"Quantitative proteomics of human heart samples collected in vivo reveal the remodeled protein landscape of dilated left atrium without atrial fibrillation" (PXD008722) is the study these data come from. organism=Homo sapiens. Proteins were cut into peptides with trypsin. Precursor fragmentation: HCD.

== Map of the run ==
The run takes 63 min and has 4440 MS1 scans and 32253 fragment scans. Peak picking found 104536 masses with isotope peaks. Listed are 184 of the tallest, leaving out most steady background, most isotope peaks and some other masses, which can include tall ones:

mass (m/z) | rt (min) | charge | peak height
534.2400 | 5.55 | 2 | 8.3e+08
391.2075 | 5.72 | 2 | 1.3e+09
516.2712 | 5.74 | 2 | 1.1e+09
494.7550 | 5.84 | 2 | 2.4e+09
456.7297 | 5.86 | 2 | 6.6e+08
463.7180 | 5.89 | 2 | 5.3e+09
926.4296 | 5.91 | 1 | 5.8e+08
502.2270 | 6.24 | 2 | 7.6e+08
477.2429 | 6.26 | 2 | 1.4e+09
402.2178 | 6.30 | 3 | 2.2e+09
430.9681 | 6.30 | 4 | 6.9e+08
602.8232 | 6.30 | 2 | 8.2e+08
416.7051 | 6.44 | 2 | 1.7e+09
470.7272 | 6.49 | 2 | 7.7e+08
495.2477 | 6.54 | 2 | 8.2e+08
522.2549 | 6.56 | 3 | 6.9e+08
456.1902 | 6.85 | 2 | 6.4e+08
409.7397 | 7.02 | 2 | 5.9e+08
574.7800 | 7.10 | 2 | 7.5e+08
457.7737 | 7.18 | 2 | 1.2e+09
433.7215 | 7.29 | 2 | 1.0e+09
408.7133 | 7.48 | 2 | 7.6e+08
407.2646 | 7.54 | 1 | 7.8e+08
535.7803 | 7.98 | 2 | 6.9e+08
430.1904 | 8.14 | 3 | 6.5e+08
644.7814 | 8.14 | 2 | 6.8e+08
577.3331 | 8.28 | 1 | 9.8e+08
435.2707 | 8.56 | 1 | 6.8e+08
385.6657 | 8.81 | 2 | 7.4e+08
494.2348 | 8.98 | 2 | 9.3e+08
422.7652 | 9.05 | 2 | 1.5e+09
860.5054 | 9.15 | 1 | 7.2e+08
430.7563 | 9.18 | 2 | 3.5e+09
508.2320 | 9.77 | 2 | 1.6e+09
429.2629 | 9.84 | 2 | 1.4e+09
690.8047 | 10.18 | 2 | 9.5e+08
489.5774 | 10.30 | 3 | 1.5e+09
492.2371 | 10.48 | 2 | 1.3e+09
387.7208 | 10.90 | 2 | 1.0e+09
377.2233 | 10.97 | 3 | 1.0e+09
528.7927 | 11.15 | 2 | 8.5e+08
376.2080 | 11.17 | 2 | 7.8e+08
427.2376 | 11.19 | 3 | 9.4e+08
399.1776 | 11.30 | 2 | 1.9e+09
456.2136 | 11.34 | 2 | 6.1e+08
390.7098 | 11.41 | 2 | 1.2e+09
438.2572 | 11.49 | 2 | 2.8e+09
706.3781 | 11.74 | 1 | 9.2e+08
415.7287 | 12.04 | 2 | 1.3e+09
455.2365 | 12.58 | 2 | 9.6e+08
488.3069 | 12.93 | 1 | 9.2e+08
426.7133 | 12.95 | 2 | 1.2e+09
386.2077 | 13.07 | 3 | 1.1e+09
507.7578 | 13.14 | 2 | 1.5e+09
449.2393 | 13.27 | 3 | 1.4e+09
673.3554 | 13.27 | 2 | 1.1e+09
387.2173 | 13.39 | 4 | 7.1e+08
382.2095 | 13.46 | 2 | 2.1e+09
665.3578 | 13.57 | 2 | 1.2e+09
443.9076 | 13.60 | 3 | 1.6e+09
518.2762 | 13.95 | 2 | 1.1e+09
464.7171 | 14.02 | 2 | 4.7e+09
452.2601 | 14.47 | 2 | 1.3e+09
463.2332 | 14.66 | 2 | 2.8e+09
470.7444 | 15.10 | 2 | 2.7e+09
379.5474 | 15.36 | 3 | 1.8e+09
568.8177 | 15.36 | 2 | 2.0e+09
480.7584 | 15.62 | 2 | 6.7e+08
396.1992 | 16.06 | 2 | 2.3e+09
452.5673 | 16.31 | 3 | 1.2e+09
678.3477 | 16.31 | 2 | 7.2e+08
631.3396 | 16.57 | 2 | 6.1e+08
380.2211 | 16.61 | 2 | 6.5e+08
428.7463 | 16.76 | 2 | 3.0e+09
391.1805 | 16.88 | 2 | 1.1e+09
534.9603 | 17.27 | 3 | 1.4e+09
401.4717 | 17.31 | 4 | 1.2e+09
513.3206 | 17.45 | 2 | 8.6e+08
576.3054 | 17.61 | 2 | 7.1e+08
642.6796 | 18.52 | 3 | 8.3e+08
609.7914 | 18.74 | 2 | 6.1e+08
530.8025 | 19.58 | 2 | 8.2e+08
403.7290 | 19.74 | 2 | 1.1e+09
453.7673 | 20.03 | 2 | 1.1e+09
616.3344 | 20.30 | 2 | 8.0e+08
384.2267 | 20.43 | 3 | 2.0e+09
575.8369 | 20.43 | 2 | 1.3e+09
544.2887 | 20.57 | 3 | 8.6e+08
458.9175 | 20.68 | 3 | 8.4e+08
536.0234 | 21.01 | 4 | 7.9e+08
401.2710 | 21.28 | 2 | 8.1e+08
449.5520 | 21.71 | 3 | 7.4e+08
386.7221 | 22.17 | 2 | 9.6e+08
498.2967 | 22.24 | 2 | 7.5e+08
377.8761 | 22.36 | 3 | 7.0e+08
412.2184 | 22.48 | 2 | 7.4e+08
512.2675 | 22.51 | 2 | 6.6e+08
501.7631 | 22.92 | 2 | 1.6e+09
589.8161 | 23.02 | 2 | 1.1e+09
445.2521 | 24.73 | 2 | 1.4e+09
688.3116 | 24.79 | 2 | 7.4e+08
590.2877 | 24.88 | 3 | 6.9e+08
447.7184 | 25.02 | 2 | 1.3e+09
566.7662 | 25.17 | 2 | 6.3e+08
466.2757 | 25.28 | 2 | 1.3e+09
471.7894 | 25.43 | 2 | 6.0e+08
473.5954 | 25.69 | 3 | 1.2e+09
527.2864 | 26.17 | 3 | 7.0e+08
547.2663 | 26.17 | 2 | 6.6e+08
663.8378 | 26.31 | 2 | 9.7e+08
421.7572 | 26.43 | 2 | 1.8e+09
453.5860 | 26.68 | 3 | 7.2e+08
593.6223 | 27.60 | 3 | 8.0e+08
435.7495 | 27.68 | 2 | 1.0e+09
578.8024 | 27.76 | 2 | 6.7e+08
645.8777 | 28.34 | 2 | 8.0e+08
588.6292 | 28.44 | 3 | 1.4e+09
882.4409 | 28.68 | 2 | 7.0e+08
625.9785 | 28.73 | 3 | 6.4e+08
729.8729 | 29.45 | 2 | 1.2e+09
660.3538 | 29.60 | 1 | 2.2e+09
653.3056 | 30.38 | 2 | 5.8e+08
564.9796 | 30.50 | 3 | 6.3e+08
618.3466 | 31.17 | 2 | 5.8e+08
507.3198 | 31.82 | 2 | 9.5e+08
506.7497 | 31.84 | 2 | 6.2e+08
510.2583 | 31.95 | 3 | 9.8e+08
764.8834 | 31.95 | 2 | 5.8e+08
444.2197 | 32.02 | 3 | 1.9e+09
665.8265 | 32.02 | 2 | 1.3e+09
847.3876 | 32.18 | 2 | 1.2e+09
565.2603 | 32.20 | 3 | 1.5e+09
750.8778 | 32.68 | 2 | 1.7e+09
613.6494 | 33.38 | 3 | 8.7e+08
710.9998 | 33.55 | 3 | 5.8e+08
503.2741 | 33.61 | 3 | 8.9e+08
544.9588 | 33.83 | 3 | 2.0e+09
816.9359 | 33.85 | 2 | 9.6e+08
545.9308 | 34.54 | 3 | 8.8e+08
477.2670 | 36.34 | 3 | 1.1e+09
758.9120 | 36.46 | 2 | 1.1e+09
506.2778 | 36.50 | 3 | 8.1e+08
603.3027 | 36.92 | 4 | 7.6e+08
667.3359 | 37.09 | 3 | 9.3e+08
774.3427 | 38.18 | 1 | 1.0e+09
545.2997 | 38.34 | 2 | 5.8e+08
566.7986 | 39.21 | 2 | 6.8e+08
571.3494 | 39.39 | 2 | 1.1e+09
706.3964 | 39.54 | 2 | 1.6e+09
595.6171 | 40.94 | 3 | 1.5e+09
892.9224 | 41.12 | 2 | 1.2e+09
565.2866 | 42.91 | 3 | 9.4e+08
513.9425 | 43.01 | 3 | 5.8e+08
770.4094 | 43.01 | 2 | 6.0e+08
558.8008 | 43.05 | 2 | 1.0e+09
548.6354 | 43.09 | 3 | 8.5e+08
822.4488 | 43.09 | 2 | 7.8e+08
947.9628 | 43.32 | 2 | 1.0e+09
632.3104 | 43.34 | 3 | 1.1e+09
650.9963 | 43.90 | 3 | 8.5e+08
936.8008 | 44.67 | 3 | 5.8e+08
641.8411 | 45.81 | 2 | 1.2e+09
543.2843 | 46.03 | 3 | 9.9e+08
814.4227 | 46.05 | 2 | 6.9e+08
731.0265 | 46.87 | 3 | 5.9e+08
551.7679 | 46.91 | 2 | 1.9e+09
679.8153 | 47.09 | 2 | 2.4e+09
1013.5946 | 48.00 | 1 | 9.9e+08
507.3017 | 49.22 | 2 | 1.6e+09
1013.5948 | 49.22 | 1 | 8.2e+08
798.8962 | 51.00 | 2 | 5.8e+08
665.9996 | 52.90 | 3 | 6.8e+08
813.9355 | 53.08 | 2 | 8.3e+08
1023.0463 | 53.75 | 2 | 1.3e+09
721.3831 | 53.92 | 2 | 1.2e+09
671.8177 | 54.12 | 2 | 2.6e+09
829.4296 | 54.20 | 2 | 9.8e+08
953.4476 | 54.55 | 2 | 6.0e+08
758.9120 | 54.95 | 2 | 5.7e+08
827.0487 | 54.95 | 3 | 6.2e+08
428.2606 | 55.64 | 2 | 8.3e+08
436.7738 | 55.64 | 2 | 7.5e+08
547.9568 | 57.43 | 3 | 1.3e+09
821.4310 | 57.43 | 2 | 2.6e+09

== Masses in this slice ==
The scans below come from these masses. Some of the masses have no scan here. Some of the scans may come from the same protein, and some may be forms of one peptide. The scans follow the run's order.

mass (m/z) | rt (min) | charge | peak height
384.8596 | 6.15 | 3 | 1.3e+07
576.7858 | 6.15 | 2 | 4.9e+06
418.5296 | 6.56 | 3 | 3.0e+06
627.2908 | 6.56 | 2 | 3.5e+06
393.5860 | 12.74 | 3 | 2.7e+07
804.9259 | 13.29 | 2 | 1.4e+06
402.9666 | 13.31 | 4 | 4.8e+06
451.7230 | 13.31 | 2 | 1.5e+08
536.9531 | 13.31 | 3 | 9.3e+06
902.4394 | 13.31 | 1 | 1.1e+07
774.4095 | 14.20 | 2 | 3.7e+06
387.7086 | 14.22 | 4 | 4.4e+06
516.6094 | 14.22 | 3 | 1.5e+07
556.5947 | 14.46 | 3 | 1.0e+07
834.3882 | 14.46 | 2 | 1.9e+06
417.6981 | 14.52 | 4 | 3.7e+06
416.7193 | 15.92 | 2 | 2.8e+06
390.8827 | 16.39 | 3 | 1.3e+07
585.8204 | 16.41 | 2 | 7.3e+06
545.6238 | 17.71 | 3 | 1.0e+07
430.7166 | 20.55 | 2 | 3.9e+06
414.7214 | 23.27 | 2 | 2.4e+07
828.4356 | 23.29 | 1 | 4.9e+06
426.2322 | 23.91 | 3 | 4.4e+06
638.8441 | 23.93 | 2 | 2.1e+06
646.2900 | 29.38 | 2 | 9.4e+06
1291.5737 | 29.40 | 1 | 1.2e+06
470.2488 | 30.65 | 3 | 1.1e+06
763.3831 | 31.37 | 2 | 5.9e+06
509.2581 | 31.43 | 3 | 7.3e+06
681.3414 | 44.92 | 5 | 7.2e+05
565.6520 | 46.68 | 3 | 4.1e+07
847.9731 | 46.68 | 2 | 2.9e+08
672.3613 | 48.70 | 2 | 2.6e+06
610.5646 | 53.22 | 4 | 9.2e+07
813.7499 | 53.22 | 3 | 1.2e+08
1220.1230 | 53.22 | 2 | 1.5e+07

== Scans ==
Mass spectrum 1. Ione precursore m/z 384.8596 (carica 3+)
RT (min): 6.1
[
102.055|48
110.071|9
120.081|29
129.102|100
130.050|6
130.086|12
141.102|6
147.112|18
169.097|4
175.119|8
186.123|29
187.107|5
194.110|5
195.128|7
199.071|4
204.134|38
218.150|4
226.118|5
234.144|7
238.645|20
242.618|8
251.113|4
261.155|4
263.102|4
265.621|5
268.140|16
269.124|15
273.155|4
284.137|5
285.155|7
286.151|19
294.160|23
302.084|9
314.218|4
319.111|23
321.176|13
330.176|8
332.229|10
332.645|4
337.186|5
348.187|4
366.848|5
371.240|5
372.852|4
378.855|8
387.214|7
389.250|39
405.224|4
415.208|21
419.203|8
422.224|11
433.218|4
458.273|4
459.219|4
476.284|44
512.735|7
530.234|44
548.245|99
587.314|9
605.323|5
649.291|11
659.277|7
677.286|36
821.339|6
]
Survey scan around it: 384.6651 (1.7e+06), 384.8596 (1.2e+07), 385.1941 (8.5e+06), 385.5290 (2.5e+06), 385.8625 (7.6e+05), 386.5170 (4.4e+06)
Suggested sequence: ERFDESGKGK
Est. probability: 0.99
Peak annotations:
129.102,y1-H2O
548.245,b4
102.055,a1
476.284,y5
530.234,b4-H2O
389.250,y4
204.134,y2
677.286,b5
186.123,y2-H2O
120.081,Imm-F
294.160,y6-H2O++
415.208,b3-H2O
238.645,y5++
286.151,b2
147.112,y1
268.140,b2-H2O
269.124,b2-NH3
130.086,y1-NH3
649.291,a5
332.229,y3
587.314,y6-H2O
419.203,RFD internal
378.855,parent-H2O+++
330.176,SGKG internal
659.277,b5-H2O
195.128,y4++
821.339,b7
605.323,y6
371.240,y4-H2O
187.107,y2-NH3
265.621,b4-H2O++
405.224,a3
263.102,FD internal
433.218,b3
458.273,y5-H2O
273.155,SGK internal
314.218,y3-H2O

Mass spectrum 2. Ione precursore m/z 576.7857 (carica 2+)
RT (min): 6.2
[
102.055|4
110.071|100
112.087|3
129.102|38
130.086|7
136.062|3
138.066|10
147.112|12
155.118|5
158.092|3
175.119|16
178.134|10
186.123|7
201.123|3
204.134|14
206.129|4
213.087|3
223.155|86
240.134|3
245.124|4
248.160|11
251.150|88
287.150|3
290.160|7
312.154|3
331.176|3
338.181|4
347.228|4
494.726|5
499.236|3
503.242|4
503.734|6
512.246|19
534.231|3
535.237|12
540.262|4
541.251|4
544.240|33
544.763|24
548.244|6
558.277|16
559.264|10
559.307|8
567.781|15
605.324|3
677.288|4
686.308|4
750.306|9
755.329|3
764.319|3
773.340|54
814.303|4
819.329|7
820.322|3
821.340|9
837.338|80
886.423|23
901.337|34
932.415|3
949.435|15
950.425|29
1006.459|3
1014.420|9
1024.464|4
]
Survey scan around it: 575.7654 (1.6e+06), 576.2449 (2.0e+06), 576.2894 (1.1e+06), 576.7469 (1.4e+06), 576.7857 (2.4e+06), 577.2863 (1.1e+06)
Same neutral mass as scan 1, in a different charge state and at about the same time. Recurring here: that scan's b4, b5, b7, y1, y2 and y6.
Suggested sequence: ERFDESGKGK
Est. probability: 0.85
Peak annotations:
129.102,y1-H2O
949.435,b8
567.781,parent-H2O++
204.134,y2
147.112,y1
821.340,b7
130.086,y1-NH3
186.123,y2-H2O
503.734,b9++
548.244,b4
494.726,b9-H2O++
677.288,b5
102.055,a1
1006.459,b9
932.415,b8-NH3
112.087,Imm-R-NH3
764.319,b6
605.324,y6

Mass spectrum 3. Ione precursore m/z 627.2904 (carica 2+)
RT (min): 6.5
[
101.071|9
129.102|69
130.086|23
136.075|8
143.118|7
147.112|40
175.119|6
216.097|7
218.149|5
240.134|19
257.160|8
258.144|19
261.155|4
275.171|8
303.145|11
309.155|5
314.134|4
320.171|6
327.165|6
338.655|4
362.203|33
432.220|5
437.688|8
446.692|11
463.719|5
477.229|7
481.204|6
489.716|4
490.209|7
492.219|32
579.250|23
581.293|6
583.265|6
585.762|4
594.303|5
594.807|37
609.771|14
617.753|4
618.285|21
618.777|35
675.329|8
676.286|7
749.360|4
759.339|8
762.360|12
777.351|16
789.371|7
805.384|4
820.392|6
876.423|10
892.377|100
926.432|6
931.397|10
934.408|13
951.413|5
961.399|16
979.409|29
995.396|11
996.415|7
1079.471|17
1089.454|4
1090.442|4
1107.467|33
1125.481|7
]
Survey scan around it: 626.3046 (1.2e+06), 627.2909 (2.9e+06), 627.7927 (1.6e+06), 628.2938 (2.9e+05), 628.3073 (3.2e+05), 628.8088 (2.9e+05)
Suggested sequence: YRGDSPTDSQK
Est. probability: 0.99
Peak annotations:
892.377,b8
129.102,y1-H2O
147.112,y1
618.777,parent-NH3++
362.203,y3
1107.467,b10
492.219,b4
979.409,b9
579.250,b5
130.086,y1-NH3
618.285,parent-H2O++
258.144,y2-NH3
1079.471,a10
961.399,b9-H2O
777.351,b7
934.408,y9
762.360,y7
303.145,b2-NH3
446.692,b8++
101.071,Imm-Q
257.160,y2-H2O
437.688,b8-H2O++
759.339,b7-H2O
136.075,Imm-Y
275.171,y2
675.329,y6
477.229,y4
490.209,b9++
216.097,SQ internal
320.171,b2
481.204,b9-H2O++
951.413,a9
314.134,PTD internal
1090.442,b10-NH3
1089.454,b10-H2O
749.360,a7
338.655,b6++

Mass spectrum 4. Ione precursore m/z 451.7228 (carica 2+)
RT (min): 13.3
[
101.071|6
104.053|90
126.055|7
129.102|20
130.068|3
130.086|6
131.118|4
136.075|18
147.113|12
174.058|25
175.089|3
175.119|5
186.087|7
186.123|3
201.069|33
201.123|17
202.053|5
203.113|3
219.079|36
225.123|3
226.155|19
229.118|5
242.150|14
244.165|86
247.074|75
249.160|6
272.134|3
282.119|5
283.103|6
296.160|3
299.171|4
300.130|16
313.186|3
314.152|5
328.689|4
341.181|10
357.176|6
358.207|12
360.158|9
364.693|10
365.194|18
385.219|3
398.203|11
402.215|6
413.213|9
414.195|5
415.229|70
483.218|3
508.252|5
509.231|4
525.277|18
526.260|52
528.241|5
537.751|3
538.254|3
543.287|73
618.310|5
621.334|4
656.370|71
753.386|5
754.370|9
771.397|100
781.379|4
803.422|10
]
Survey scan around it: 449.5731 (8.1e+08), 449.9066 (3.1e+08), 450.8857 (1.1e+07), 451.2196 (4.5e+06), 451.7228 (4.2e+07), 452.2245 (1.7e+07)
Suggested sequence: MDIQGNPK
Est. probability: 0.99
Peak annotations:
771.397,y7
104.053,Imm-M
244.165,y2
247.074,b2
543.287,y5
656.370,y6
415.229,y4
526.260,y5-NH3
219.079,a2
129.102,y1-H2O
226.155,y2-H2O
201.123,DI-CO internal
300.130,QGN internal
242.150,IQ internal
147.113,y1
358.207,y3
398.203,y4-NH3
341.181,y3-NH3
360.158,b3
754.370,y7-NH3
413.213,IQGN internal
186.087,QG internal
357.176,DIQ internal
101.071,Imm-Q
130.086,y1-NH3
229.118,DI internal
414.195,DIQG internal
753.386,y7-H2O
328.689,y6++
299.171,IQG internal

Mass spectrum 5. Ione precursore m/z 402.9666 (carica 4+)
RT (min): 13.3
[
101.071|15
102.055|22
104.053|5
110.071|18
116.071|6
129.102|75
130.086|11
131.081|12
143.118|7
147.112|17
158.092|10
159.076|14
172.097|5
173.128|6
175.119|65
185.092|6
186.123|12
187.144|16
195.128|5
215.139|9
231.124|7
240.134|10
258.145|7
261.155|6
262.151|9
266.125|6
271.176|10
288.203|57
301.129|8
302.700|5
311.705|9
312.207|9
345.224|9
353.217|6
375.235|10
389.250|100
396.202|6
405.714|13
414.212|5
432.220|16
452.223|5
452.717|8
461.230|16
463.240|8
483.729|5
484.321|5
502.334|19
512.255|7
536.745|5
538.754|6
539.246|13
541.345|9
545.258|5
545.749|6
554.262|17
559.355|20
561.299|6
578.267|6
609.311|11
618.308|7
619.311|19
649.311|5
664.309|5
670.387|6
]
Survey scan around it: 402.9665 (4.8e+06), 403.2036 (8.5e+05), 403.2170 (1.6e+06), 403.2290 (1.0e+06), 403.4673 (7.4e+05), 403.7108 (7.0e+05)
Suggested sequence: ASGKHQPSQEGLTLR
Est. probability: 0.99
Peak annotations:
389.250,y3
175.119,y1
288.203,y2
102.055,Imm-E
559.355,y5
502.334,y4
110.071,Imm-H
554.262,b11++
461.230,b9++
187.144,LT-CO internal
101.071,Imm-Q
159.076,b2
131.081,a2
186.123,y3-H2O++
609.311,b6
158.092,y1-NH3
271.176,y2-NH3
215.139,LT internal
541.345,y5-H2O
452.717,b9-NH3++
463.240,b5-H2O
545.749,b11-NH3++
670.387,y6-H2O
266.125,HQ internal
185.092,PS internal
452.223,b9-H2O++
195.128,y3++
484.321,y4-H2O
545.258,b11-H2O++

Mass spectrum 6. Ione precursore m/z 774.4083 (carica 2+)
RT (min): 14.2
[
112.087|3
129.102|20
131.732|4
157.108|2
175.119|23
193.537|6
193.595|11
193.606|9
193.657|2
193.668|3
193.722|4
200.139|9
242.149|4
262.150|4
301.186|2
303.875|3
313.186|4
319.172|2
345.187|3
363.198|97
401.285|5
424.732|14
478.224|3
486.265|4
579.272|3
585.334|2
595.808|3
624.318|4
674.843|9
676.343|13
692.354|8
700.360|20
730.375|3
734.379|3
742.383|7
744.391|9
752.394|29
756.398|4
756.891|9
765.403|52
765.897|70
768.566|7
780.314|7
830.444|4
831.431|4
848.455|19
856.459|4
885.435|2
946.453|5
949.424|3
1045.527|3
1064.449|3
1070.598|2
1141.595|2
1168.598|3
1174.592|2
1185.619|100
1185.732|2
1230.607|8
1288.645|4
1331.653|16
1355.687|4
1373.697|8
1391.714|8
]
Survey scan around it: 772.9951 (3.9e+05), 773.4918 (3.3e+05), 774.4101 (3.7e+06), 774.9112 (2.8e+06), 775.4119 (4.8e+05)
Suggested sequence: AKTGGAVDRLTDTSR
Est. probability: 0.99
Peak annotations:
1185.619,b12
363.198,y3
765.897,parent-NH3++
765.403,parent-H2O++
175.119,y1
700.360,b8
848.455,y7
1331.653,y13-NH3
424.732,y7++
200.139,b2
674.843,y13++
692.354,y6
1373.697,b14
1230.607,y12-NH3
946.453,y8-NH3
262.150,y2
830.444,y7-H2O
486.265,b6
831.431,y7-NH3
1355.687,b14-H2O
624.318,y12++
856.459,b9
112.087,Imm-R-NH3
345.187,y3-H2O
579.272,y5
1045.527,y9-NH3
730.375,y14-NH3++
595.808,y11++
1168.598,b12-NH3
478.224,y4
1070.598,b11
301.186,b3
585.334,b7
157.108,y1-H2O

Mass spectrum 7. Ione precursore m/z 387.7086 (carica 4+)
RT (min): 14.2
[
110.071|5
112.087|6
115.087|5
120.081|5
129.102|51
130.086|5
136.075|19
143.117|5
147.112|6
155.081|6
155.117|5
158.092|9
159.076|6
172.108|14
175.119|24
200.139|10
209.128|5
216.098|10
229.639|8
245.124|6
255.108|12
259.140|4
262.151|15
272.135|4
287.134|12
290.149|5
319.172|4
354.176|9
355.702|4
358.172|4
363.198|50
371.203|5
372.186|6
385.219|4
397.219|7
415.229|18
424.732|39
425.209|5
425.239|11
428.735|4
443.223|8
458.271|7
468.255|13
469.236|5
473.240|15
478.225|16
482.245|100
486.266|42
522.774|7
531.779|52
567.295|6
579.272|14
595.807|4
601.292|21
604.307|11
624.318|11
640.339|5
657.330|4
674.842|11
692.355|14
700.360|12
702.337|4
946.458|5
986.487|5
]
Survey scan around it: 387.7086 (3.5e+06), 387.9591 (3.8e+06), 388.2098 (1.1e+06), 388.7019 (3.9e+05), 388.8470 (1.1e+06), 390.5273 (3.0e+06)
Same neutral mass as scan 6, in a different charge state and at about the same time. Shared peaks include that scan's y3, y4, y5, y6, y7++, y11++, y12++ and y13++.
Suggested sequence: AKTGGAVDRLTDTSR
Est. probability: 0.95
Peak annotations:
482.245,y8++
531.779,y9++
363.198,y3
486.266,b6
424.732,y7++
175.119,y1
415.229,b5
478.225,y4
262.151,y2
473.240,y8-H2O++
692.355,y6
579.272,y5
468.255,b6-H2O
700.360,b8
287.134,TGGA internal
624.318,y12++
674.842,y13++
200.139,b2
216.098,TGG internal
158.092,y1-NH3
397.219,b5-H2O
458.271,a6
522.774,y9-H2O++
112.087,Imm-R-NH3
567.295,y10++
159.076,TG internal
245.124,y2-NH3
469.236,b6-NH3
371.203,VDR internal
946.458,y8-NH3
595.807,y11++
272.135,DR internal
385.219,DRL internal
428.735,b9++

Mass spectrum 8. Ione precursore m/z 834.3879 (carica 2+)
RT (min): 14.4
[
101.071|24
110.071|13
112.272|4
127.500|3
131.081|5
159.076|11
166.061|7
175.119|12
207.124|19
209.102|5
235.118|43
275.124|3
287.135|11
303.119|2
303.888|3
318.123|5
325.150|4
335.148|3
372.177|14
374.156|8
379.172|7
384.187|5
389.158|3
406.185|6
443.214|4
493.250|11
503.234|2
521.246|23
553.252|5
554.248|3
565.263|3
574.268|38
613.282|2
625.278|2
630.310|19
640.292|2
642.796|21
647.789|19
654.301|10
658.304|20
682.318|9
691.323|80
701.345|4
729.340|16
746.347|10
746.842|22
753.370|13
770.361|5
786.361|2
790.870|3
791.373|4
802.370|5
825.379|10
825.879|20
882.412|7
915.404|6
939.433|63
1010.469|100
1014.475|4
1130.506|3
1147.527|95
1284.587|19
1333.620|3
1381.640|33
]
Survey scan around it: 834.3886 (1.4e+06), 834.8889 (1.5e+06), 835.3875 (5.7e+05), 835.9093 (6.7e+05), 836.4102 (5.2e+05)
Suggested sequence: SAQPHHAGEVTFAC(cam)R
Est. probability: 0.99
Peak annotations:
1010.469,y9
1147.527,y10
691.323,y12++
939.433,y8
235.118,PH internal
574.268,y10++
1381.640,y12
101.071,Imm-Q
521.246,b5
746.842,y13-NH3++
642.796,y11++
658.304,b6
825.879,parent-NH3++
1284.587,y11
207.124,PH-CO internal
630.310,a6
729.340,b7
372.177,PHH internal
110.071,Imm-H
753.370,y6
175.119,y1
287.135,b3
159.076,b2
493.250,a5
654.301,y5
825.379,parent-H2O++
746.347,y13-H2O++
682.318,y12-H2O++
882.412,y7
915.404,b9
406.185,y3
131.081,a2
553.252,y4
384.187,b4
318.123,y2-NH3
209.102,HA internal
443.214,PHHA internal
701.345,a7
1014.475,b10
791.373,y14++ isotope
275.124,HH internal
335.148,y2
1333.620,b13
790.870,y14++
1130.506,y10-NH3
565.263,y10-H2O++
389.158,y3-NH3
503.234,b5-H2O
640.292,b6-H2O
786.361,b8

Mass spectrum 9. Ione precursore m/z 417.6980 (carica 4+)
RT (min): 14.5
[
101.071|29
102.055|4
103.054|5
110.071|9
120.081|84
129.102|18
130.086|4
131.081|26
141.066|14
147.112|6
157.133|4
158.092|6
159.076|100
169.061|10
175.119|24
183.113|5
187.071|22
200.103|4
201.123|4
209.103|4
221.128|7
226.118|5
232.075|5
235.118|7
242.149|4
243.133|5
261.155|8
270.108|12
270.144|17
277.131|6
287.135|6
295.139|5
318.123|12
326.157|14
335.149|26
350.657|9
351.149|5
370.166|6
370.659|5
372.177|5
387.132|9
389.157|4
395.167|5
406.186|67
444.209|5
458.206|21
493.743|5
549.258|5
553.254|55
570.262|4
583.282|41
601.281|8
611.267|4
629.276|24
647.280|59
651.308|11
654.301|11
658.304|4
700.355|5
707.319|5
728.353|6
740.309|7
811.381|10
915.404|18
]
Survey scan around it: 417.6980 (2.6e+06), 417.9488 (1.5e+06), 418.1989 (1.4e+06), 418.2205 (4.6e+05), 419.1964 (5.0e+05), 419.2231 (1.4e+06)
The same neutral mass as scan 8, at another charge and at about the same time. Recurring here: that scan's b3, b6, b9, y1, y2, y3, y4 and y5.
Suggested sequence: SAQPHHAGEVTFAC(cam)R
Est. probability: 0.99
Peak annotations:
159.076,b2
120.081,Imm-F
406.186,y3
553.254,y4
101.071,Imm-Q
131.081,a2
335.149,y2
175.119,y1
629.276,PHHAGE internal
187.071,GE internal
458.206,b9++
915.404,b9
141.066,b2-H2O
270.108,b3-NH3
318.123,y2-NH3
654.301,y5
169.061,GE-H2O internal
110.071,Imm-H
235.118,PH internal
287.135,b3
277.131,y4++
158.092,y1-NH3
372.177,PHH internal
183.113,VT-H2O internal
232.075,AC(cam) internal
395.167,HAGE internal
226.118,QP internal
549.258,b11-H2O++
209.103,HA internal
389.157,y3-NH3
200.103,AQ internal
658.304,b6
102.055,Imm-E
201.123,VT internal

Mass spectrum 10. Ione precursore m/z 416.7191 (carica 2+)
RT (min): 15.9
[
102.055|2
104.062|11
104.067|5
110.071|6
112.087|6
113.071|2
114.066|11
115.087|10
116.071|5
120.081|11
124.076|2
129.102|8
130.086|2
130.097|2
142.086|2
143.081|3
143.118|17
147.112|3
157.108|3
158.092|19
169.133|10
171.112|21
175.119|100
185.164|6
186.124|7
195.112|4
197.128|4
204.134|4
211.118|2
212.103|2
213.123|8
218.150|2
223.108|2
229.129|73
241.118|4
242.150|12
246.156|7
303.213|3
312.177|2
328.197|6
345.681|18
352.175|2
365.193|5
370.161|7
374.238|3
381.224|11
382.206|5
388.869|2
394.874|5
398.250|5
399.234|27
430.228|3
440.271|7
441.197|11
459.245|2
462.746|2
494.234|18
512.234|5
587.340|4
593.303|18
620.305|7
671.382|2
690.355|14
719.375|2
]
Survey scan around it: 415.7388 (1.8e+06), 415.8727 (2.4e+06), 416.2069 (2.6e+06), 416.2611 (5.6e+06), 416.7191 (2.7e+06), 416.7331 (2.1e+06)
Suggested sequence: AAPVEW(kyn)R
Est. probability: 0.90
Peak annotations:
175.119,y1
158.092,y1-NH3
593.303,y4
494.234,y3
345.681,y5++
690.355,y5
115.087,a2
112.087,Imm-R-NH3
365.193,y2
157.108,y1-H2O
143.081,b2
102.055,Imm-E

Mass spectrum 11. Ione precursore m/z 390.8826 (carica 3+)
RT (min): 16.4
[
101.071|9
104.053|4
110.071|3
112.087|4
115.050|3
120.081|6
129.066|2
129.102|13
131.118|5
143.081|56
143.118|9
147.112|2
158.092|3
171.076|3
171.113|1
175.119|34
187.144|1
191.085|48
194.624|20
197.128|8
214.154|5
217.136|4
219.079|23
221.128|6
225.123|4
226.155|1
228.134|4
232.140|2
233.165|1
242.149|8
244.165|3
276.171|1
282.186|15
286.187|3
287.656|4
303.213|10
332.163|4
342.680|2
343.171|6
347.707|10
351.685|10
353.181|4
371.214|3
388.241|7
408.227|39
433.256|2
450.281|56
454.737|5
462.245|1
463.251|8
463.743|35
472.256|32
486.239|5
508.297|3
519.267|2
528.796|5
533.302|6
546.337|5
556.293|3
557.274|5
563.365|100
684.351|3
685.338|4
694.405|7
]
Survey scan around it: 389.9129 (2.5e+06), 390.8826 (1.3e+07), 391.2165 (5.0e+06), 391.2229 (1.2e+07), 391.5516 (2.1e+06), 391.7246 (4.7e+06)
Suggested sequence: GGLQLQAN(deam)GRR
Est. probability: 0.99
Peak annotations:
408.227,y7++
463.743,y8-NH3++
175.119,y1
472.256,y8++
194.624,y3++
351.685,y6++
101.071,Imm-Q
388.241,y3
343.171,y6-NH3++
528.796,y9++
557.274,y5-NH3
486.239,y4-NH3
287.656,y5++
228.134,b3
685.338,y6-NH3
112.087,Imm-R-NH3
158.092,y1-NH3
371.214,y3-NH3
115.050,b2

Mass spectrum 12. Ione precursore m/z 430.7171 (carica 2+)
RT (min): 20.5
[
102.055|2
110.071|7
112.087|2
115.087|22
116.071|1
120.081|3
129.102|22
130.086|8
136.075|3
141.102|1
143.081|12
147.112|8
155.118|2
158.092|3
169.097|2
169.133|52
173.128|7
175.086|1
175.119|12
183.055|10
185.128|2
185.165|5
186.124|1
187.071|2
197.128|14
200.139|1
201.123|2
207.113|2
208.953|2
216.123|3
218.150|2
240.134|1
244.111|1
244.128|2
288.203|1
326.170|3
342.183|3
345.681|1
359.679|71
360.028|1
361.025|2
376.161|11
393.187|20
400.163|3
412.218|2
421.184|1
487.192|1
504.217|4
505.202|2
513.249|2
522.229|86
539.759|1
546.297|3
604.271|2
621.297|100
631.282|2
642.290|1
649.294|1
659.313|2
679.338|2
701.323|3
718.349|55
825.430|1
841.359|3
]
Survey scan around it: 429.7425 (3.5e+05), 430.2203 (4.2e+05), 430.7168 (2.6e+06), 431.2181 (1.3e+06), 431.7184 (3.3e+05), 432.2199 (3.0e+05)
Against scan 10, this peptide measures about 28.00 Da heavier. Shared peaks include scan 10's b2 and y1. Shifted by that mass, divided by the ion's charge: scan 10's y2 to 393.187, y3 to 522.229, y4 to 621.297, y5 to 718.349, y5++ to 359.679.
Suggested sequence: AAPVEW(diox)R
Est. probability: 0.90
Peak annotations:
621.297,y4
522.229,y3
359.679,y5++
718.349,y5
169.133,PV-CO internal
115.087,a2
393.187,y2
197.128,PV internal
175.119,y1
143.081,b2
376.161,y2-NH3
504.217,y3-H2O
701.323,y5-NH3
158.092,y1-NH3
326.170,PVE internal
102.055,Imm-E
505.202,y3-NH3
169.097,AP internal
604.271,y4-NH3
112.087,Imm-R-NH3
240.134,b3
141.102,AP-CO internal

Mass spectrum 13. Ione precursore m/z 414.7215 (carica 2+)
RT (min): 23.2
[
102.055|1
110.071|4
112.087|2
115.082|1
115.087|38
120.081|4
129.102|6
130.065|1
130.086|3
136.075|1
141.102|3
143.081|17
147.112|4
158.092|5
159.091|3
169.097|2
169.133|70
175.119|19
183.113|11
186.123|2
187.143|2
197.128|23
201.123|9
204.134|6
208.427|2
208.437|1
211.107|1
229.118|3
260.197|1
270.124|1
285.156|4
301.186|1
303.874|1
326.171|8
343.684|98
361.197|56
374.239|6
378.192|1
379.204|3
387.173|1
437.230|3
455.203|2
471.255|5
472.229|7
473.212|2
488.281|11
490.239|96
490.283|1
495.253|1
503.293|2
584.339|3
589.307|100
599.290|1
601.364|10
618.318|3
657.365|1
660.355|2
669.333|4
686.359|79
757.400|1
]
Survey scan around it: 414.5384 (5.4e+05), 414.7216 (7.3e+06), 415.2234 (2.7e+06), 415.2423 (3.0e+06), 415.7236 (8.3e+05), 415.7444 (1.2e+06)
Relative to scan 10, this peptide measures about 4.00 Da lighter. Recurring here: scan 10's b2 and y1. Shifted by that mass, divided by the ion's charge: scan 10's y2 to 361.197, y3 to 490.239, y4 to 589.307, y5 to 686.359, y5++ to 343.684.
Suggested sequence: AAPVEWR
Est. probability: 0.99
Peak annotations:
589.307,y4
343.684,y5++
490.239,y3
686.359,y5
169.133,PV-CO internal
361.197,y2
115.087,a2
197.128,PV internal
175.119,y1
143.081,b2
201.123,VE-CO internal
326.171,PVE internal
472.229,y3-H2O
158.092,y1-NH3
669.333,y5-NH3
379.204,y6++
229.118,VE internal
141.102,AP-CO internal
159.091,Imm-W
473.212,y3-NH3
169.097,AP internal
112.087,Imm-R-NH3
757.400,y6
211.107,VE-H2O internal
102.055,Imm-E

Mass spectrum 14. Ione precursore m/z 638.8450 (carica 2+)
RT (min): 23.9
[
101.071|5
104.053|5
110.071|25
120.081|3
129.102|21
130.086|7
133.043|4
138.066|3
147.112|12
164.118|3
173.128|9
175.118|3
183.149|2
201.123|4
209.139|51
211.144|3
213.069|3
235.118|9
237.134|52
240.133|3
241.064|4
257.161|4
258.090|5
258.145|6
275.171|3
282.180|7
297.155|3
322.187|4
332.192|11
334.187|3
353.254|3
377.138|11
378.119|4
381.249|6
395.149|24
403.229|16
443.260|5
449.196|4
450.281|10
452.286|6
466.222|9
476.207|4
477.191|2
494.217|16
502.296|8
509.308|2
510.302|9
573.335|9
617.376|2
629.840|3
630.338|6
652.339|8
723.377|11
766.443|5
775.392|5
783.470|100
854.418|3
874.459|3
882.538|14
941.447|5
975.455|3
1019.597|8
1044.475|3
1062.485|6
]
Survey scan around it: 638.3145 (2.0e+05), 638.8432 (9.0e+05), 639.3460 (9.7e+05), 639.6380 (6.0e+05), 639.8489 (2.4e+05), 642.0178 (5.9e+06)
Suggested sequence: C(cam)PHVPIAVAGQK
Est. probability: 0.99
Peak annotations:
783.470,y8
237.134,HV internal
209.139,HV-CO internal
110.071,Imm-H
395.149,b3
129.102,y1-H2O
403.229,y4
494.217,b4
882.538,y9
147.112,y1
332.192,y3
377.138,b3-H2O
466.222,a4
235.118,PH internal
510.302,y10++
573.335,y6
1019.597,y10
502.296,y5
130.086,y1-NH3
282.180,PIA internal
381.249,VPIA internal
452.286,PIAVA internal
258.145,y2-NH3
766.443,y8-NH3
775.392,b7
258.090,b2
101.071,Imm-Q
476.207,b4-H2O
133.043,a1
257.161,y2-H2O
629.840,parent-H2O++
211.144,PI internal
275.171,y2
874.459,b8
334.187,PHV internal
509.308,PIAVAG internal
183.149,PI-CO internal

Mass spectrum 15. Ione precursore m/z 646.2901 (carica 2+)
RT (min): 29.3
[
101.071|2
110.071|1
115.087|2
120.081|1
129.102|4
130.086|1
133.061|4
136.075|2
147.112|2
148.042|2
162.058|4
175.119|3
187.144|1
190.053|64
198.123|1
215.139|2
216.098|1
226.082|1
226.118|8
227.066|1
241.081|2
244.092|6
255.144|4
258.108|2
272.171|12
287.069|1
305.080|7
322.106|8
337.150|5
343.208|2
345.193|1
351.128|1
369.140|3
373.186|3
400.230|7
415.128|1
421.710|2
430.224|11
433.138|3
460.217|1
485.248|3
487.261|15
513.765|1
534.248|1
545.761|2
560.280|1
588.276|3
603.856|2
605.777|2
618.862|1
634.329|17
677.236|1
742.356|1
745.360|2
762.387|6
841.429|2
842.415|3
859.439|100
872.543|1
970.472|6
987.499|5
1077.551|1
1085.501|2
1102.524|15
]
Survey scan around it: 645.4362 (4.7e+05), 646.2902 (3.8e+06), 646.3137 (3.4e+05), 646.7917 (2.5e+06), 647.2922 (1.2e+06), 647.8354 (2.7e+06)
Suggested sequence: (ac)-M(ox)DQPQFSGAPR
Est. probability: 0.99
Peak annotations:
859.439,y8
190.053,b1
634.329,y6
487.261,y5
1102.524,y10
272.171,y2
430.224,y8++
226.118,QP internal
400.230,y4
305.080,b2
762.387,y7
970.472,y9-NH3
244.092,DQ internal
987.499,y9
162.058,a1
255.144,y2-NH3
369.140,b3-CH4SO
175.119,y1
373.186,y7-NH3++
485.248,y9-H2O++
433.138,b3
842.415,y8-NH3
588.276,PQFSGA internal
1085.501,y10-NH3
421.710,y8-NH3++
745.360,y7-NH3
101.071,Imm-Q
241.081,b2-CH4SO
841.429,y8-H2O
343.208,y3
120.081,Imm-F
287.069,b2-H2O
415.128,b3-H2O
460.217,PQFS internal
216.098,SGA internal
198.123,QP-CO internal

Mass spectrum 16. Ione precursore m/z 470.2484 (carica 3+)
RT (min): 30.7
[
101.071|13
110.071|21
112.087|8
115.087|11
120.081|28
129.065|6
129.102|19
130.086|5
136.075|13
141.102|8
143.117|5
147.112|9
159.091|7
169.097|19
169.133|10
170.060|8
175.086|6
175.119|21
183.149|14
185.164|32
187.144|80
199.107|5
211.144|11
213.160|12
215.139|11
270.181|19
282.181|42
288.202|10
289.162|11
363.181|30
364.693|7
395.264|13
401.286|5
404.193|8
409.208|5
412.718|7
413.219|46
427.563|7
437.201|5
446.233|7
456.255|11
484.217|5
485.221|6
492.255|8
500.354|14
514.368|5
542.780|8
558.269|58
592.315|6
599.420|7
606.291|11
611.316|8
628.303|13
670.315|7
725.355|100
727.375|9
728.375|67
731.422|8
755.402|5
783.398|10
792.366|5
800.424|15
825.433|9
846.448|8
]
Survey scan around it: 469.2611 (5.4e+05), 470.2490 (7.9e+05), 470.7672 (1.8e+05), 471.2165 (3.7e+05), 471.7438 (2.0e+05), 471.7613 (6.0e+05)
Suggested sequence: GAPVTHN(deam)GC(cam)LLLR
Est. probability: 0.90
Peak annotations:
110.071,Imm-H
175.119,y1
101.071,a2
288.202,y2
112.087,Imm-R-NH3
846.448,y7
492.255,y8++
542.780,y9++
731.422,y6
427.563,y11+++
592.315,y10++
129.065,b2
401.286,y3
514.368,y4

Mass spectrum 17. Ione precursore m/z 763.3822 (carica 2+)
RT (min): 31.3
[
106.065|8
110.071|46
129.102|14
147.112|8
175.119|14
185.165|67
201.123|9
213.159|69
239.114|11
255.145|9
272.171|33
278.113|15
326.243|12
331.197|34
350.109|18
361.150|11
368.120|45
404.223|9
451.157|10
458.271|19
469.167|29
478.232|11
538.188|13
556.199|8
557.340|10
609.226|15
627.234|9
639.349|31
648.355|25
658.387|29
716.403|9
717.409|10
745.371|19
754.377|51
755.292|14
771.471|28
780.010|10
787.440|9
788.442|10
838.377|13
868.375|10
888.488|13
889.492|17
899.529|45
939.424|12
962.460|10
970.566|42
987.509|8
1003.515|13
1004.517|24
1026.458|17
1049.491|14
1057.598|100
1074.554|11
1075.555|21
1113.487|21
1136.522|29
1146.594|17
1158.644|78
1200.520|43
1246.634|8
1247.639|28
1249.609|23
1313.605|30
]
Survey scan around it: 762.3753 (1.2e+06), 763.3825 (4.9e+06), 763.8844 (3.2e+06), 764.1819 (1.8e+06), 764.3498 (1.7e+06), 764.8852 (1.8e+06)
Suggested sequence: DDHTSAQLTVSVPR
Est. probability: 0.99
Peak annotations:
1057.598,y10
1158.644,y11
754.377,parent-H2O++
110.071,Imm-H
368.120,b3
899.529,y8
970.566,y9
272.171,y2
639.349,y12-H2O++
658.387,y6
469.167,b4
771.471,y7
648.355,y12++
458.271,y4
350.109,b3-H2O
609.226,b6-H2O
755.292,b7
175.119,y1
538.188,b5-H2O
239.114,HT internal
557.340,y5
868.375,b8
451.157,b4-H2O
255.145,y2-NH3
201.123,TV internal
627.234,b6
556.199,b5

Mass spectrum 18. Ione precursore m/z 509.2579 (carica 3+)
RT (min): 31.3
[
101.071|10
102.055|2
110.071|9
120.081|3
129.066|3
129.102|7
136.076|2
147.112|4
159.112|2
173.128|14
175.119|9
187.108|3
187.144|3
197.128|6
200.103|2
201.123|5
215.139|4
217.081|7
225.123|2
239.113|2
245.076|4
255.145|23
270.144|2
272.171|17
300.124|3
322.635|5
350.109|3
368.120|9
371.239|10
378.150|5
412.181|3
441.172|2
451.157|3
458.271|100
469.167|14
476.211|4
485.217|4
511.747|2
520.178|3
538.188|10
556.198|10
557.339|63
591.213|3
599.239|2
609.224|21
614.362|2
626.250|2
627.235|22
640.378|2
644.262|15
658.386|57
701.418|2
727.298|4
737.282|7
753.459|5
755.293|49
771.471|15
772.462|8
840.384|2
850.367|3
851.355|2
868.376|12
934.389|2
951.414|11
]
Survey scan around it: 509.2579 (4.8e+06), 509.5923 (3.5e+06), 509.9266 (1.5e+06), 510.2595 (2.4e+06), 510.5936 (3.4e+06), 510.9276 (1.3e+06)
The same neutral mass as scan 17, in a different charge state and at about the same time. The peaks in common include that scan's b7, b8, y1, y2, y4, y5, y6 and y7.
Suggested sequence: DDHTSAQLTVSVPR
Est. probability: 0.99
Peak annotations:
458.271,y4
557.339,y5
658.386,y6
755.293,b7
255.145,y2-NH3
627.235,b6
609.224,b6-H2O
272.171,y2
771.471,y7
173.128,TV-CO internal
469.167,b4
868.376,b8
951.414,b9-H2O
371.239,y3
101.071,Imm-Q
538.188,b5-H2O
556.198,b5
175.119,y1
368.120,b3
110.071,Imm-H
737.282,b7-H2O
197.128,VP internal
378.150,b7++
753.459,y7-H2O
201.123,TV internal
727.298,a7
476.211,b9-H2O++
485.217,b9++
215.139,LT internal
187.144,LT-CO internal
350.109,b3-H2O
451.157,b4-H2O
187.108,VS internal
850.367,b8-H2O
840.384,a8
599.239,a6
239.113,HT internal
159.112,VS-CO internal
200.103,AQ internal
441.172,a4
640.378,y6-H2O
851.355,b8-NH3

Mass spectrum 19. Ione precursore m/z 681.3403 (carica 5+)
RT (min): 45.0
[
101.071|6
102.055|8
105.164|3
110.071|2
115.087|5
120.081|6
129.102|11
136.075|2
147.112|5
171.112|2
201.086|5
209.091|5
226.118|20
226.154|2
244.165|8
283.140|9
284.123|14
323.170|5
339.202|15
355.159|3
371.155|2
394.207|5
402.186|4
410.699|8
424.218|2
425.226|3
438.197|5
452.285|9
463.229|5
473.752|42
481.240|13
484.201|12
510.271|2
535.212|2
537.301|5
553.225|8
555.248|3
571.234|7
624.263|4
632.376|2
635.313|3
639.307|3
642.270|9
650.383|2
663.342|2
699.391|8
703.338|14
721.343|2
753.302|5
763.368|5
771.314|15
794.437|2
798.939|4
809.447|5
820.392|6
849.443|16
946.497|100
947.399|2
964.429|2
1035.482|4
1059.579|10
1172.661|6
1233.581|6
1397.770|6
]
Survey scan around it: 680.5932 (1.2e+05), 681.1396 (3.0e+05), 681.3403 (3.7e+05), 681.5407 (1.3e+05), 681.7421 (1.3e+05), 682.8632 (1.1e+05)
Suggested sequence: EASPADAEPPQASPGQGAGSPTPQLLPPIEEHPK isolated at M+2
Est. probability: 0.90
Peak annotations:
946.497,y8
473.752,y8++
226.118,PQ internal
849.443,y7
339.202,PQL internal
771.314,b8
284.123,PAD internal
703.338,PPIEEH internal
481.240,PPQAS internal
484.201,PADAE internal
129.102,y1-H2O
1059.579,y9
452.285,PQLL internal
283.140,PGQ internal
642.270,b7
102.055,a1
553.225,b6-H2O
699.391,y12++
244.165,y2
571.234,b6
101.071,Imm-Q
1397.770,y12
1172.661,y10
753.302,b8-H2O
201.086,b2
438.197,b5-H2O
323.170,PPQ internal
394.207,PPQA internal
147.112,y1
537.301,PTPQL internal
624.263,b7-H2O
355.159,PADA internal
639.307,y5
425.226,y7++
650.383,PTPQLL internal
371.155,SPAD internal
424.218,PTPQ internal
947.399,b10-H2O
226.154,y2-H2O
110.071,Imm-H

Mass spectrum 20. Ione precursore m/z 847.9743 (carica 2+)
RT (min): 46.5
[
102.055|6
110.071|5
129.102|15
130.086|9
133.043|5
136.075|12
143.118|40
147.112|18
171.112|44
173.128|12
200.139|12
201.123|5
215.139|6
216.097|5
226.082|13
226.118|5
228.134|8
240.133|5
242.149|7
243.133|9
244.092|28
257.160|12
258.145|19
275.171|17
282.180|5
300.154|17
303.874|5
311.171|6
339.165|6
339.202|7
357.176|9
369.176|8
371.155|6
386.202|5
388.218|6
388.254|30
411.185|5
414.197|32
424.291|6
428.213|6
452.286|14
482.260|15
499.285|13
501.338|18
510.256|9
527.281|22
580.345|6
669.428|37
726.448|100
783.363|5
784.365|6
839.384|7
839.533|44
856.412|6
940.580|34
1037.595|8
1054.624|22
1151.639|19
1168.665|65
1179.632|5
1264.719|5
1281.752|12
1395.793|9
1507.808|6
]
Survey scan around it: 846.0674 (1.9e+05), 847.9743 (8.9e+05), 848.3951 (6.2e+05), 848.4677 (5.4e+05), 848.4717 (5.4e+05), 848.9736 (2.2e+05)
Suggested sequence: AVENINNTLGPALLQK
Est. probability: 0.99
Peak annotations:
726.448,y7
1168.665,y11
171.112,b2
839.533,y8
143.118,a2
669.428,y6
940.580,y9
414.197,b4
388.254,y3
244.092,EN internal
527.281,b5
1054.624,y10
1151.639,y11-NH3
258.145,y2-NH3
501.338,y4
147.112,y1
275.171,y2
300.154,b3
129.102,y1-H2O
499.285,a5
226.082,EN-H2O internal
200.139,NI-CO internal
1281.752,y12
257.160,y2-H2O
1395.793,y13
510.256,b5-NH3
130.086,y1-NH3
357.176,ENI internal
228.134,NI internal
1037.595,y10-NH3
839.384,b8-NH3
242.149,LQ internal
339.202,LGPA internal
339.165,ENI-H2O internal
1507.808,y14-NH3
215.139,TL internal
856.412,b8
102.055,Imm-E
1264.719,y12-NH3
226.118,GPA internal
282.180,PAL internal
216.097,NT internal
386.202,a4

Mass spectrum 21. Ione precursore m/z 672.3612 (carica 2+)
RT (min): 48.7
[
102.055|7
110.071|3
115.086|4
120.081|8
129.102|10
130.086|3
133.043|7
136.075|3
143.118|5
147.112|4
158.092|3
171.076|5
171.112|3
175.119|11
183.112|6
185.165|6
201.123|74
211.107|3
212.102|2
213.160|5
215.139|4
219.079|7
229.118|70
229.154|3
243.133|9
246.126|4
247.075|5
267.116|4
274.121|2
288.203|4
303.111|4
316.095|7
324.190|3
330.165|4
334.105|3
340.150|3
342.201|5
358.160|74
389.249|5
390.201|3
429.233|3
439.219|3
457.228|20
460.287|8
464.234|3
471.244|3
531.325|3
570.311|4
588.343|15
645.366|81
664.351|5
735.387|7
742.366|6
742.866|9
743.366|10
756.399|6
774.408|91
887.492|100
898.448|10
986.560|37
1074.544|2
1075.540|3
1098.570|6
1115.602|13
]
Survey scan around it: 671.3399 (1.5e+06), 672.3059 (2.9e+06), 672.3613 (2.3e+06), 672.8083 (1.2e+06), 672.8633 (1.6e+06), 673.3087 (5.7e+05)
Suggested sequence: DLEVLEGGAATLR
Est. probability: 0.99
Peak annotations:
887.492,y9
774.408,y8
645.366,y7
201.123,a2
358.160,b3
229.118,b2
986.560,y10
457.228,b4
588.343,y6
1115.602,y11
175.119,y1
243.133,LE internal
460.287,y4
102.055,Imm-E
756.399,y8-H2O
185.165,VL-CO internal
1098.570,y11-NH3
342.201,LEV internal
389.249,y3
213.160,VL internal
215.139,TL internal
330.165,a3
288.203,y2
570.311,b5
531.325,y5
471.244,EVLE internal
158.092,y1-NH3
439.219,b4-H2O
340.150,b3-H2O
324.190,LEV-H2O internal
211.107,b2-H2O
429.233,a4

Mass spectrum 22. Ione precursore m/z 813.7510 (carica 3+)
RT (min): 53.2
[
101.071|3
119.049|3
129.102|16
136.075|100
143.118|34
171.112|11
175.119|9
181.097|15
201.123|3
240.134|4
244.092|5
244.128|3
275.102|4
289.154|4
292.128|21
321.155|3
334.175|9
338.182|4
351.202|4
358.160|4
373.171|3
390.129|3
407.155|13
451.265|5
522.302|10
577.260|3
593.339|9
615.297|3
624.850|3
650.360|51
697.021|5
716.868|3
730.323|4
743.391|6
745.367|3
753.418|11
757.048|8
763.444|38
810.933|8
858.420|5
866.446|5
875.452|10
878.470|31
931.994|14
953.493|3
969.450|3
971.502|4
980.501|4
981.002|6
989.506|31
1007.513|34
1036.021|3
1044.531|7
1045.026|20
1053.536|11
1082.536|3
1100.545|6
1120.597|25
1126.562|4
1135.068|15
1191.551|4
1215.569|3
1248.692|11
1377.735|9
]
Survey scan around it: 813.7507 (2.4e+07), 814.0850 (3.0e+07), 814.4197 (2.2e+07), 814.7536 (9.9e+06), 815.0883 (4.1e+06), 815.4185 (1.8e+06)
Suggested sequence: GLYQDLEDKEKLEDLGAALYR
Est. probability: 0.99
Peak annotations:
136.075,Imm-Y
650.360,y6
763.444,y7
1007.513,y9
143.118,a2
878.470,y8
989.506,y17++
1120.597,y10
292.128,YQ internal
1045.026,y18-NH3++
1135.068,y19++
931.994,y16++
407.155,YQD internal
1053.536,y18++
1248.692,y11
753.418,y13++
171.112,b2
522.302,y4
875.452,y15++
334.175,b3
593.339,y5
175.119,y1
1377.735,y12
810.933,y14++
757.048,y19+++
1044.531,y18-H2O++
981.002,y17-NH3++
244.092,QD internal
451.265,y3
866.446,y15-H2O++
338.182,y2
358.160,DLE internal
1191.551,b10
980.501,y17-H2O++
1126.562,y19-NH3++
101.071,Imm-Q
244.128,DK internal
577.260,b5
624.850,y11++
321.155,y2-NH3
716.868,b12++
373.171,EDK internal

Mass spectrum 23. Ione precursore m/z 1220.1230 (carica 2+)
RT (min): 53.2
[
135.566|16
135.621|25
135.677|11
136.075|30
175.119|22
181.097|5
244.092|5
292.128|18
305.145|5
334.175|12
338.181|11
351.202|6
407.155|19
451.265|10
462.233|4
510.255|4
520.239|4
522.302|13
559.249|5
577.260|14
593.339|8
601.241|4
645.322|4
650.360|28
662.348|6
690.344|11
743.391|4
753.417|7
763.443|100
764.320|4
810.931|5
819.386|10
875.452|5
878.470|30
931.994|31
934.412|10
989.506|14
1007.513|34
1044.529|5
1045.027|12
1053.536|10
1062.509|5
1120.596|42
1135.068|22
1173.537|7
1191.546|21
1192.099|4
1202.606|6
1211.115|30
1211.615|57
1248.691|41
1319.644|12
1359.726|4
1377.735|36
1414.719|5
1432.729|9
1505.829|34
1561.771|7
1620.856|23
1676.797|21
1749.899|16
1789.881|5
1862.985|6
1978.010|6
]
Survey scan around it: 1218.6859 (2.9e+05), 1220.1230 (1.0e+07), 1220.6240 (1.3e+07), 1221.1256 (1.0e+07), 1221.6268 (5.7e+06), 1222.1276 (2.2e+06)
Same neutral mass as scan 22, in a different charge state and at about the same time. Recurring here: scan 22's y12, y13++, y14++, y15++, y16++, y17++, y18++ and y19++.
Suggested sequence: GLYQDLEDKEKLEDLGAALYR
Est. probability: 0.99
Peak annotations:
763.443,y7
1211.615,parent-NH3++
1120.596,y10
1248.691,y11
1377.735,y12
1505.829,y13
1007.513,y9
931.994,y16++
1211.115,parent-H2O++
878.470,y8
136.075,Imm-Y
650.360,y6
1620.856,y14
1135.068,y19++
175.119,y1
1191.546,b10
1676.797,b14
407.155,YQD internal
292.128,YQ internal
1749.899,y15
989.506,y17++
577.260,b5
522.302,y4
1319.644,b11
1045.027,y18-NH3++
334.175,b3
338.181,y2
690.344,b6
934.412,b8
1053.536,y18++
451.265,y3
819.386,b7
1432.729,b12
593.339,y5
753.417,y13++
1561.771,b13
1173.537,b10-H2O
1978.010,y17
662.348,a6
1862.985,y16
559.249,b5-H2O
810.931,y14++
1789.881,b15
875.452,y15++
244.092,QD internal
1044.529,y18-H2O++
1062.509,b9
1414.719,b12-H2O
462.233,b4
1359.726,y12-H2O
520.239,LYQD internal

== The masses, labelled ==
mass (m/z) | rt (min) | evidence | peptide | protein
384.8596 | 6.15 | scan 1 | ERFDESGKGK | TPPP3 (or a close relative)
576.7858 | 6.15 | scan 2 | ERFDESGKGK | TPPP3 (or a close relative)
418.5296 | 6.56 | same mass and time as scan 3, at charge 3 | YRGDSPTDSQK | SDHAF2
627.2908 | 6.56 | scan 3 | YRGDSPTDSQK | SDHAF2
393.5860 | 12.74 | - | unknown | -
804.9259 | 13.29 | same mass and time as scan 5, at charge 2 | ASGKHQPSQEGLTLR | OBSCN
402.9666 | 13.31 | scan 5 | ASGKHQPSQEGLTLR | OBSCN
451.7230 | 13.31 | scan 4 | MDIQGNPK | MYBPHL
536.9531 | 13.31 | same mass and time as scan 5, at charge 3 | ASGKHQPSQEGLTLR | OBSCN
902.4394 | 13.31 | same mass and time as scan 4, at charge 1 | MDIQGNPK | MYBPHL
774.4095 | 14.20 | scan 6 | AKTGGAVDRLTDTSR | TPPP3
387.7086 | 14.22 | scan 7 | AKTGGAVDRLTDTSR | TPPP3
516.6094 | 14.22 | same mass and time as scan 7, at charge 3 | AKTGGAVDRLTDTSR | TPPP3
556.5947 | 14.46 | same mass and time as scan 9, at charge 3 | SAQPHHAGEVTFAC(cam)R | OBSCN
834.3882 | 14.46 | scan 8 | SAQPHHAGEVTFAC(cam)R | OBSCN
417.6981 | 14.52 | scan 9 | SAQPHHAGEVTFAC(cam)R | OBSCN
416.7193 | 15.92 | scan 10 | AAPVEW(kyn)R | OBSCN
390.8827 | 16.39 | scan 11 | GGLQLQAN(deam)GRR | OBSCN
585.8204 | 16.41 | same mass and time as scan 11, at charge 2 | GGLQLQAN(deam)GRR | OBSCN
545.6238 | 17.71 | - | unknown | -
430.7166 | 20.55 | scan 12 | AAPVEW(diox)R | OBSCN
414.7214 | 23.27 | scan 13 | AAPVEWR | OBSCN
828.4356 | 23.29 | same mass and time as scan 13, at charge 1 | AAPVEWR | OBSCN
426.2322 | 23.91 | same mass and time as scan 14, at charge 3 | C(cam)PHVPIAVAGQK | OBSCN
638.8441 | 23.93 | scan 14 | C(cam)PHVPIAVAGQK | OBSCN
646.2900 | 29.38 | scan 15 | (ac)-M(ox)DQPQFSGAPR | OBSCN
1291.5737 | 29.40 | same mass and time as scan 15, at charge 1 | (ac)-M(ox)DQPQFSGAPR | OBSCN
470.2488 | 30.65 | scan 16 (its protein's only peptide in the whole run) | GAPVTHN(deam)GC(cam)LLLR | RASIP1 (rests on one peptide)
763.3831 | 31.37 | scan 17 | DDHTSAQLTVSVPR | OBSCN
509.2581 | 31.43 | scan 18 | DDHTSAQLTVSVPR | OBSCN
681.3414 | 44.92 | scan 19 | EASPADAEPPQASPGQGAGSPTPQLLPPIEEHPK isolated at M+2 | MYBPHL
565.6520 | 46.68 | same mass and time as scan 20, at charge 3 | AVENINNTLGPALLQK | ENO3
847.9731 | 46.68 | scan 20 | AVENINNTLGPALLQK | ENO3
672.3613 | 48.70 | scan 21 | DLEVLEGGAATLR | OBSCN
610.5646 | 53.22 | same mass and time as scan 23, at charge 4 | GLYQDLEDKEKLEDLGAALYR | ADPRHL1
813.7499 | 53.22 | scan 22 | GLYQDLEDKEKLEDLGAALYR | ADPRHL1
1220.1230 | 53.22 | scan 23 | GLYQDLEDKEKLEDLGAALYR | ADPRHL1

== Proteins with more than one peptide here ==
- Scans 1, 2, 6 and 7: 2 peptides of Tubulin polymerization-promoting protein family member 3 (TPPP3, Q9BW30). These scans cover residues 116-130 and 137-146 of its 176 residues. 1 of the peptides could also come from a close relative.
- Scans 4 and 19: 2 peptides of Myosin-binding protein H-like (MYBPHL, A2RUH7). These scans cover residues 19-52 and 299-306 of its 354 residues.
- Scans 5, 8, 9, 10, 11, 12, 13, 14, 15, 17, 18 and 21: 8 peptides of Obscurin (OBSCN, Q5VST9). These scans cover residues 1-11, 1884-1897, 2957-2971, 3193-3205, 3300-3306, 3925-3935, 4495-4509 and 5726-5737 of its 7968 residues.